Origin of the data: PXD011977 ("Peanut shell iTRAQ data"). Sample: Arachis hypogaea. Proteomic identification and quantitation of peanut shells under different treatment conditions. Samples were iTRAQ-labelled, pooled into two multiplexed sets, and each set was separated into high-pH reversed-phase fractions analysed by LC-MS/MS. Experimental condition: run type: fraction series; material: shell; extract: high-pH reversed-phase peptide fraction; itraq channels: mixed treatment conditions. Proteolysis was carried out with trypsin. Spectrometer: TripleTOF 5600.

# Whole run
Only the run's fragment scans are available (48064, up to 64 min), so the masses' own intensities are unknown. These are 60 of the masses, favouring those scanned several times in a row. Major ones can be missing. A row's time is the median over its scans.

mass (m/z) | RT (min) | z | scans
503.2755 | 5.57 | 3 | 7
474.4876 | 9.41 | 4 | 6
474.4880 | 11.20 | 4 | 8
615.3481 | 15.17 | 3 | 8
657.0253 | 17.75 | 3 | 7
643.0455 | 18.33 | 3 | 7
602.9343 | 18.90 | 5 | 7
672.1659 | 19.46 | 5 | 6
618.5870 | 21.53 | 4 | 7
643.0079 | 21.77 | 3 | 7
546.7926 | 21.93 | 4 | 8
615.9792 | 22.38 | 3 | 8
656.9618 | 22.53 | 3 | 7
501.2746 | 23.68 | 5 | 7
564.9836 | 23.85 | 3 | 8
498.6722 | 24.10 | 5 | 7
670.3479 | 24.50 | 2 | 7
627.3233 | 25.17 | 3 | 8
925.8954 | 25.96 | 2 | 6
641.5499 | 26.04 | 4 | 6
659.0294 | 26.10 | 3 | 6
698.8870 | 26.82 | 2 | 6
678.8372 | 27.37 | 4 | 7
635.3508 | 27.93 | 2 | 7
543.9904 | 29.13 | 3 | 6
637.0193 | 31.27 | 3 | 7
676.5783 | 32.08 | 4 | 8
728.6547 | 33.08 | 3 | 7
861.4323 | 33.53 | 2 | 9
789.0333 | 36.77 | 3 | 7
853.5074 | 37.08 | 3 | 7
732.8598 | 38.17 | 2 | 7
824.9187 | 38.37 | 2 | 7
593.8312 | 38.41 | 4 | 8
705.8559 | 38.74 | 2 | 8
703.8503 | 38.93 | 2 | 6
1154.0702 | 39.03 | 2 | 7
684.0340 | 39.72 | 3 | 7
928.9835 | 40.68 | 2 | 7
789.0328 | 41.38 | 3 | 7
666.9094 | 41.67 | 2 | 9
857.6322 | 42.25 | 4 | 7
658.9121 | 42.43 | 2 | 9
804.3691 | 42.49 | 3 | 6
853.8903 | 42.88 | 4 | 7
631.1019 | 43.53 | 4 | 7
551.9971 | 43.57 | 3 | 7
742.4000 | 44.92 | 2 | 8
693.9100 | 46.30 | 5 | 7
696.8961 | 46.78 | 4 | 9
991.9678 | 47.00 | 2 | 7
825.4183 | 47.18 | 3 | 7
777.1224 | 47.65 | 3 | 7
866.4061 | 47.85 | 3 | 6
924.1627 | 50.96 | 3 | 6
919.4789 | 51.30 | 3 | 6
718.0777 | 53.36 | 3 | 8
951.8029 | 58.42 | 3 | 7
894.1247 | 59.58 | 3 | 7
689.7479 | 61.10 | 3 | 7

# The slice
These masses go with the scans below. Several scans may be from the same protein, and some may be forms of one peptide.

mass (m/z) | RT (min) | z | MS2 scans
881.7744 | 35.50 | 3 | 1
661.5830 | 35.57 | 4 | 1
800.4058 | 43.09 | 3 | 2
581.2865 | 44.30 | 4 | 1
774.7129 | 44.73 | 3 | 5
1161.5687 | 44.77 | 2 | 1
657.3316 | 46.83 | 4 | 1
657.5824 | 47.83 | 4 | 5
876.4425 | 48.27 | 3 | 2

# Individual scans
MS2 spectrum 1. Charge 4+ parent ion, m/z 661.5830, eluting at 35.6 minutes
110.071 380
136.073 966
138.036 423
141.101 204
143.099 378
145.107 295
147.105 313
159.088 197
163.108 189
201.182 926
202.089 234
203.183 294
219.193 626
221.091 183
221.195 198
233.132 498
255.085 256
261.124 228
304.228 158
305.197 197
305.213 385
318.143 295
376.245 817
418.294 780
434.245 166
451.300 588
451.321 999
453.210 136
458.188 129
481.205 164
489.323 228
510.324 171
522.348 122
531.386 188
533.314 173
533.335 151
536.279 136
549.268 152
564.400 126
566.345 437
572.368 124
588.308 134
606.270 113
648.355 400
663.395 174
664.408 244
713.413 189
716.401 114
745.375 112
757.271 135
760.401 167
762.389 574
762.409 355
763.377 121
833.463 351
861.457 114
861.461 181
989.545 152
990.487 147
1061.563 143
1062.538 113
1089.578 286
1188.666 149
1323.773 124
Annotation: 451.321 [y1]; 136.073 [immonium Y]; 418.294 [b1]; 762.389 [b4]; 566.345 [y2]; 648.355 [b3]; 305.213 [tag ion]; 833.463 [a5]; 318.143 [internal PYG]; 713.413 [y3]; 861.461 [b5]; 533.314 [b2]; 481.205 [internal PYGY]; 990.487 [b6]; 458.188 [internal DNVE]; 745.375 [b4-NH3]
Assignment: (+304.21)-IN(+0.98)DNVEAPYGYM(+15.99)ELFDK(+304.21) (high)

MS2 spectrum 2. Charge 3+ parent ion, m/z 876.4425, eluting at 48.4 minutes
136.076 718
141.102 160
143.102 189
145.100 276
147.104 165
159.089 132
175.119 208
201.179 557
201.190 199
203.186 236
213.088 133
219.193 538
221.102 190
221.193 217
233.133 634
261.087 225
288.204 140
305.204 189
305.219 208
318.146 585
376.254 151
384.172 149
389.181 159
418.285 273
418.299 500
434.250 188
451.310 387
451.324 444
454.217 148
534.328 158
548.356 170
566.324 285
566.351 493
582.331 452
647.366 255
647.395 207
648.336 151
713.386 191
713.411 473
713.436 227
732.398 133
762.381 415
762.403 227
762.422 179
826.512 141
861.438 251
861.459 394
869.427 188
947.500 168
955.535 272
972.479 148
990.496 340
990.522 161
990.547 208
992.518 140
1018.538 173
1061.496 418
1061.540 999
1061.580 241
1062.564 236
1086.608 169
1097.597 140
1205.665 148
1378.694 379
Relative to scan 1, this peptide measures about 16.00 Da lighter. Recurring here: scan 1's b1, b4, b5, b6, y1, y2 and y3.
Annotation: 1061.540 [b7]; 136.076 [immonium Y]; 318.146 [internal PYG]; 418.299 [b1]; 566.351 [y2]; 713.411 [y3]; 451.324 [y1]; 861.459 [b5]; 1378.694 [b10]; 990.496 [b6]; 955.535 [y5]; 647.366 [b3]; 762.403 [b4]; 389.181 [internal APYG]; 972.479 [b6-H2O]; 826.512 [y4]
Assignment: (+304.21)-INDN(+0.98)VEAPYGYMELFDK(+304.21) (high)

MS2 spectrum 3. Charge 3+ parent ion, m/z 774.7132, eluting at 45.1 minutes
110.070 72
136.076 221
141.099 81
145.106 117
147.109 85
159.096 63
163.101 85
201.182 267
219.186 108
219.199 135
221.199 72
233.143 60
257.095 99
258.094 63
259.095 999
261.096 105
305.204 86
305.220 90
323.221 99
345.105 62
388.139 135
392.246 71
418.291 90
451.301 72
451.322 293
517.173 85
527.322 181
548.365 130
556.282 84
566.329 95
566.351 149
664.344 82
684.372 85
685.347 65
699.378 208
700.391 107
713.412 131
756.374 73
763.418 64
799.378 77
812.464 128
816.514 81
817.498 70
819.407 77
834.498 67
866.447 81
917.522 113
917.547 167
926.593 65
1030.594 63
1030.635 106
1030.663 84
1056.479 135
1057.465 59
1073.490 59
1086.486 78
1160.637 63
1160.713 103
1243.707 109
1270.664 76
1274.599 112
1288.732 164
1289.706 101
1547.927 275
Relative to scan 2, the neutral mass is about 305.19 Da lighter. The peaks in common include that scan's y1, y2 and y3. Moved by the same mass: scan 2's b5 to 556.282, b10 to 1073.490.
Annotation: 451.322 [y1]; 136.076 [immonium Y]; 566.351 [y2]; 1056.479 [b10-NH3]; 713.412 [y3]; 556.282 [b5]; 819.407 [y11^2+]; 1073.490 [b10]
Assignment: INDNVEAPYGYMELFDK(+304.21) (high)

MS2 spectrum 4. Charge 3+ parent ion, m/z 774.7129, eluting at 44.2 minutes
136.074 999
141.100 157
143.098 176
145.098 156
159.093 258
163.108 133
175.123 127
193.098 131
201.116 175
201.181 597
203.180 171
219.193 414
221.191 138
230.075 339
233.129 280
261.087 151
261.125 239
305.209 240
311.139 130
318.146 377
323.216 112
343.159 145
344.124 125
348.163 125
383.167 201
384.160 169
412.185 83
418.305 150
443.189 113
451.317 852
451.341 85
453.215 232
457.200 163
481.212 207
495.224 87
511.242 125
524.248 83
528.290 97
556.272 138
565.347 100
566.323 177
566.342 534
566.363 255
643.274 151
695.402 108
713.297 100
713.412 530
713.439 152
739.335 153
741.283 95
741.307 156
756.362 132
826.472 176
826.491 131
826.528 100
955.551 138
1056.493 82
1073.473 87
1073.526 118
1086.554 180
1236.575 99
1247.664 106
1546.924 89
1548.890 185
The same precursor as scan 3. Recurring here: scan 3's b5, b10, y1, y2 and y3.
Annotation: 136.074 [immonium Y]; 451.317 [y1]; 566.342 [y2]; 713.412 [y3]; 318.146 [internal PYG]; 305.209 [tag ion]; 457.200 [b4]; 739.335 [b7-NH3]; 343.159 [b3]; 556.272 [b5]; 955.551 [y5]; 756.362 [b7]; 826.491 [y4]; 443.189 [internal NDNV]; 695.402 [y3-H2O]; 1236.575 [b11]; 1073.473 [b10]
Assignment: INDNVEAPYGYMELFDK(+304.21) (very high)

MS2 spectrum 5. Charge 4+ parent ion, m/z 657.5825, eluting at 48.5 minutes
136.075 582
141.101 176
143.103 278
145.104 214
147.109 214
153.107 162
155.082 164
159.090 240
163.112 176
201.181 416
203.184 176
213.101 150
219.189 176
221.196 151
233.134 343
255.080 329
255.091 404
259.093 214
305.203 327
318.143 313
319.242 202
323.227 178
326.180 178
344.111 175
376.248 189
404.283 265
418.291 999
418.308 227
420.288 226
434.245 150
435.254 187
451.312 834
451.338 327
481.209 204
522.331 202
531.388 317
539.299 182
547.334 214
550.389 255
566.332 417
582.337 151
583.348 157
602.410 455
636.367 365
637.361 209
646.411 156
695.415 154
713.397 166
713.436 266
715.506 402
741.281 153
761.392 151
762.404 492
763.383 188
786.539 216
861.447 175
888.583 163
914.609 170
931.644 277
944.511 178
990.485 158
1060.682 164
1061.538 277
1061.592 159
Annotation: 418.291 [b1]; 451.312 [y1]; 136.075 [immonium Y]; 762.404 [b4]; 566.332 [y2]; 318.143 [internal PYG]; 1061.538 [b7]; 861.447 [b5]; 713.397 [y3]; 990.485 [b6]; 695.415 [y3-H2O]; 741.281 [internal PYGYME]
Assignment: (+304.21)-INDN(+0.98)VEAPYGYMELFDK(+304.21) (low); (+304.21)-IN(+0.98)DNVEAPYGYMELFDK(+304.21) (very low)
Localization is not certain.

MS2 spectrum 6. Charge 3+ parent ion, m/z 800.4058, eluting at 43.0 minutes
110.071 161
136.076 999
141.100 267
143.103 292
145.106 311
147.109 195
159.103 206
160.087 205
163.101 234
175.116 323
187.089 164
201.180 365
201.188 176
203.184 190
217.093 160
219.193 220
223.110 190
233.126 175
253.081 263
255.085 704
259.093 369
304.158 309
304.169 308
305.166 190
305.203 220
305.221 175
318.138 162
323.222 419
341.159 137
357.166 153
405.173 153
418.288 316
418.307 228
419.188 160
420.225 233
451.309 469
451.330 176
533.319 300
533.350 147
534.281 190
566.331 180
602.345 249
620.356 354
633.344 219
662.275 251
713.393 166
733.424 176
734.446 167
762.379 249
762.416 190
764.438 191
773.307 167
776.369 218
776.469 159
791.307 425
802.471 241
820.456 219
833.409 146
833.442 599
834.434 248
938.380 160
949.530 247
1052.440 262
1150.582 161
Annotation: 136.076 [immonium Y]; 833.442 [b5]; 762.379 [b4]; 633.344 [b3]; 534.281 [b2]; 1150.582 [b8]
Assignment: (+304.21)-DNVEAPYGYMELFDK(+304.21) (very low)

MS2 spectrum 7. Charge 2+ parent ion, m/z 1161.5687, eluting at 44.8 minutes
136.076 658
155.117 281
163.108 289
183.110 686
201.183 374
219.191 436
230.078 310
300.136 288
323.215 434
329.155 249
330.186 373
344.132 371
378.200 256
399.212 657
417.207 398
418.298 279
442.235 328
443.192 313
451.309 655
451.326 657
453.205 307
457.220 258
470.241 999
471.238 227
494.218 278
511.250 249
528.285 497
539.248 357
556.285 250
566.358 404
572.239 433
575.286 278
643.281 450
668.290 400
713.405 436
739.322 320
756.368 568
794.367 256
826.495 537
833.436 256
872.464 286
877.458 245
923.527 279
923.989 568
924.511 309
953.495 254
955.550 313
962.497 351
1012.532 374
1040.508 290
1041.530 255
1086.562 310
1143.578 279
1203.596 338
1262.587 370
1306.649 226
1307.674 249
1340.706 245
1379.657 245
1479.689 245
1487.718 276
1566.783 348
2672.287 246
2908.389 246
The same neutral mass as scan 4, in a different charge state. Recurring here: scan 4's y1, y3, y4 and y5.
Annotation: 136.076 [immonium Y]; 451.326 [y1]; 826.495 [y4]; 713.405 [y3]; 668.290 [b6-NH3]; 539.248 [b5-NH3]; 1566.783 [y10]; 739.322 [b7-NH3]; 955.550 [y5]; 1086.562 [y6]; 1306.649 [y8]
Assignment: INDNVEAPYGYMELFDK(+304.21) (high)

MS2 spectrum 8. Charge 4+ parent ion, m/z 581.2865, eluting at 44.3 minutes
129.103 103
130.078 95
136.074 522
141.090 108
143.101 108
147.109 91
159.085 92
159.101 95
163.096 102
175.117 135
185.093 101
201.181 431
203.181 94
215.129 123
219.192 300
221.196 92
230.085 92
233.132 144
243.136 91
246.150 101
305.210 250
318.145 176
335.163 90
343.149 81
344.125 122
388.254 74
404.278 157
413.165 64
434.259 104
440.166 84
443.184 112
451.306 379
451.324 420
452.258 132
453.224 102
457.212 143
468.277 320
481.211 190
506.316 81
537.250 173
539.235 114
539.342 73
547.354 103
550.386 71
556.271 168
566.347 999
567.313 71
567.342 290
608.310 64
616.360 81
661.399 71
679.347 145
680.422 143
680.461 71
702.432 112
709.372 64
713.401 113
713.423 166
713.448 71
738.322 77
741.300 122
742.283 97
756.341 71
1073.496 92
Same neutral mass as scan 4, in a different charge state and at about the same time. Recurring here: that scan's b4, b5, b10, y1, y2 and y3.
Annotation: 566.347 [y2]; 136.074 [immonium Y]; 451.324 [y1]; 481.211 [internal PYGY]; 318.145 [internal PYG]; 556.271 [b5]; 713.423 [y3]; 457.212 [b4]; 344.125 [internal NDN]; 741.300 [internal PYGYME]; 539.235 [b5-NH3]; 1073.496 [b10]; 756.341 [b7]
Assignment: INDNVEAPYGYMELFDK(+304.21) (high)

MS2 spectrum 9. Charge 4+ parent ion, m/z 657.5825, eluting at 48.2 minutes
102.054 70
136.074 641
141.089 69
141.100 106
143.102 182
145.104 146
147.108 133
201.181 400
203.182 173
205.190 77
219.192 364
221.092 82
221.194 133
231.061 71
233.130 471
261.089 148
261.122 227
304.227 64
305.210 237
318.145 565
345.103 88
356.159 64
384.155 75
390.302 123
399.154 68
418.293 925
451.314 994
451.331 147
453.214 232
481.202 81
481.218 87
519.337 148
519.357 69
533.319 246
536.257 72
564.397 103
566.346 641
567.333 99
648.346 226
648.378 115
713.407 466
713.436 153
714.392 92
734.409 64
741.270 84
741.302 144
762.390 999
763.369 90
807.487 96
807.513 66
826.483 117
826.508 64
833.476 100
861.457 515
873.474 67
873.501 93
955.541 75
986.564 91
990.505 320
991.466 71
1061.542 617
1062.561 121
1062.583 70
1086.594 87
The same neutral mass as scan 2, in a different charge state and at about the same time. A modification may sit on another residue here, which would move the fragments between the two sites. Recurring here: that scan's b5, b6, b7, y1, y2, y3, y4 and y5.
Annotation: 762.390 [b4]; 451.314 [y1]; 418.293 [b1]; 136.074 [immonium Y]; 566.346 [y2]; 1061.542 [b7]; 318.145 [internal PYG]; 861.457 [b5]; 233.130 [internal PY-CO]; 713.407 [y3]; 990.505 [b6]; 533.319 [b2]; 305.210 [tag ion]; 261.122 [internal PY]; 648.346 [b3]; 261.089 [internal ME]; 390.302 [a1]; 345.103 [internal N(+0.98)DN]; 1086.594 [y6]; 221.092 [internal YG]; 481.202 [internal PYGY]; 384.155 [internal YGY]; 955.541 [y5]; 231.061 [internal N(+0.98)D]; 102.054 [immonium E]; 826.508 [y4]
Assignment: (+304.21)-IN(+0.98)DNVEAPYGYMELFDK(+304.21) (very high)

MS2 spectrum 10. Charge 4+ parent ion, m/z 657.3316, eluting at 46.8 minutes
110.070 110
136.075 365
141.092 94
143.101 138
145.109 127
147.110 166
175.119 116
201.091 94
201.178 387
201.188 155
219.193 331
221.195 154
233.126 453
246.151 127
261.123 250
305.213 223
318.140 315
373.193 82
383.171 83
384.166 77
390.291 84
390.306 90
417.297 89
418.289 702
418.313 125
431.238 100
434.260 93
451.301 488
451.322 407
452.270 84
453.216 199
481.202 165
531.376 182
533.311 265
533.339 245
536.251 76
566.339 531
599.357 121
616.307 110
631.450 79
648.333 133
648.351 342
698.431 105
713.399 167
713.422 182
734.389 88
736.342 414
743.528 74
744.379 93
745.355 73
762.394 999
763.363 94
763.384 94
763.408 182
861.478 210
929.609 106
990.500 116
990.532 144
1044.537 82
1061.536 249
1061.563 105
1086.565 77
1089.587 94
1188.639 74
Against scan 7, this peptide measures about 304.17 Da heavier. Recurring here: scan 7's y1, y3 and y6.
Annotation: 418.289 [b1]; 566.339 [y2]; 451.322 [y1]; 136.075 [immonium Y]; 305.213 [tag ion]; 713.422 [y3]; 990.500 [y14^2+]; 744.379 [b4-NH3]; 390.306 [a1]; 1086.565 [y6]
Assignment: (+304.21)-INDNVEAPYGYMELFDK(+304.21) (high)

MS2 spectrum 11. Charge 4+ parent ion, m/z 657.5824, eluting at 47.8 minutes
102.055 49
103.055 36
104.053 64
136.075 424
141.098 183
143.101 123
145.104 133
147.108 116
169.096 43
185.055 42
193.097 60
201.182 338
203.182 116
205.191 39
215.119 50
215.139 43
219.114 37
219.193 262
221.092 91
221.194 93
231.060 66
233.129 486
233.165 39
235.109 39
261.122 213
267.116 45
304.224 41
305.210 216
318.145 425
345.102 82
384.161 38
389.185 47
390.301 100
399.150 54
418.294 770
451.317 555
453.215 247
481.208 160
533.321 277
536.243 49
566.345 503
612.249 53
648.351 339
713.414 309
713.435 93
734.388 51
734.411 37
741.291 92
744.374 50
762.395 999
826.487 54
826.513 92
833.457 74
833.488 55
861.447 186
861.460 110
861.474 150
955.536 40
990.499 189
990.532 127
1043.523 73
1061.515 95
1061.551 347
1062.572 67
The same precursor as scan 9 and at about the same time. Recurring here: scan 9's b4, b5, b6, b7, y1, y2, y3 and y5.
Annotation: 762.395 [b4]; 418.294 [b1]; 451.317 [y1]; 566.345 [y2]; 233.129 [internal PY-CO]; 318.145 [internal PYG]; 136.075 [immonium Y]; 1061.551 [b7]; 648.351 [b3]; 713.414 [y3]; 533.321 [b2]; 305.210 [tag ion]; 261.122 [internal PY]; 990.499 [b6]; 481.208 [internal PYGY]; 861.460 [b5]; 390.301 [a1]; 741.291 [internal PYGYME]; 221.092 [internal YG]; 345.102 [internal N(+0.98)DN]; 1043.523 [b7-H2O]; 231.060 [internal N(+0.98)D]; 104.053 [immonium M]; 193.097 [internal YG-CO]; 826.487 [y4]; 612.249 [internal PYGYM]; 744.374 [b4-H2O]; 102.055 [immonium E]; 169.096 [internal AP]; 955.536 [y5]
Assignment: (+304.21)-IN(+0.98)DNVEAPYGYMELFDK(+304.21) (very high)

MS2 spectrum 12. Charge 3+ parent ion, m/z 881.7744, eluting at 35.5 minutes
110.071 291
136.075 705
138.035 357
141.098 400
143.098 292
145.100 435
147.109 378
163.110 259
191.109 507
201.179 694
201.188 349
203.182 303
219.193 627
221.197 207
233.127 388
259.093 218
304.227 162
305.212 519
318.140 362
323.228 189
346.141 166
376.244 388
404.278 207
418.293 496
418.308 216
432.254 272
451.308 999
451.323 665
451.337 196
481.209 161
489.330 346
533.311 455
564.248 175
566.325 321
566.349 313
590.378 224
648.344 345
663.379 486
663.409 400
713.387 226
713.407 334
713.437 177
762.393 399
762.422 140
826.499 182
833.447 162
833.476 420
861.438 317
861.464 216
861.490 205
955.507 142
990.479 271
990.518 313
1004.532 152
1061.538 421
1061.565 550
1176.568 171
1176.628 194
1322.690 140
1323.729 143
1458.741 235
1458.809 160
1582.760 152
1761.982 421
Same neutral mass as scan 1, in a different charge state and at about the same time. The peaks in common include scan 1's b1, b3, b4, b5, y1, y2 and y3.
Annotation: 136.075 [immonium Y]; 451.323 [y1]; 305.212 [tag ion]; 418.293 [b1]; 1061.538 [b7]; 762.393 [b4]; 648.344 [b3]; 713.407 [y3]; 566.349 [y2]; 990.518 [b6]; 861.464 [b5]; 826.499 [y4]; 481.209 [internal PYGY]; 1582.760 [y10]
Assignment: (+304.21)-IN(+0.98)DNVEAPYGYM(+15.99)ELFDK(+304.21) (high); (+304.21)-INDN(+0.98)VEAPYGYM(+15.99)ELFDK(+304.21) (very low)
Localization is not certain.

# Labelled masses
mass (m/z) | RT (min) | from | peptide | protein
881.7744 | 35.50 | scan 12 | (+304.21)-IN(+0.98)DNVEAPYGYM(+15.99)ELFDK(+304.21) (site uncertain) | Bet v I/Major latex protein domain-containing protein (A0A445BZF3)
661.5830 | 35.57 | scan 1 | (+304.21)-IN(+0.98)DNVEAPYGYM(+15.99)ELFDK(+304.21) | Bet v I/Major latex protein domain-containing protein (A0A445BZF3)
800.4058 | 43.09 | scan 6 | (+304.21)-DNVEAPYGYMELFDK(+304.21) (only a guess) | Bet v I/Major latex protein domain-containing protein (A0A445BZF3), if the peptide is right
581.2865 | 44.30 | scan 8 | INDNVEAPYGYMELFDK(+304.21) | Bet v I/Major latex protein domain-containing protein (A0A445BZF3)
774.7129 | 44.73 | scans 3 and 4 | INDNVEAPYGYMELFDK(+304.21) | Bet v I/Major latex protein domain-containing protein (A0A445BZF3)
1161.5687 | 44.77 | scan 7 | INDNVEAPYGYMELFDK(+304.21) | Bet v I/Major latex protein domain-containing protein (A0A445BZF3)
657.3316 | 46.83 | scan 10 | (+304.21)-INDNVEAPYGYMELFDK(+304.21) | Bet v I/Major latex protein domain-containing protein (A0A445BZF3)
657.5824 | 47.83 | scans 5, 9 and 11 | (+304.21)-IN(+0.98)DNVEAPYGYMELFDK(+304.21) | Bet v I/Major latex protein domain-containing protein (A0A445BZF3)
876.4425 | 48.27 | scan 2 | (+304.21)-INDN(+0.98)VEAPYGYMELFDK(+304.21) | Bet v I/Major latex protein domain-containing protein (A0A445BZF3)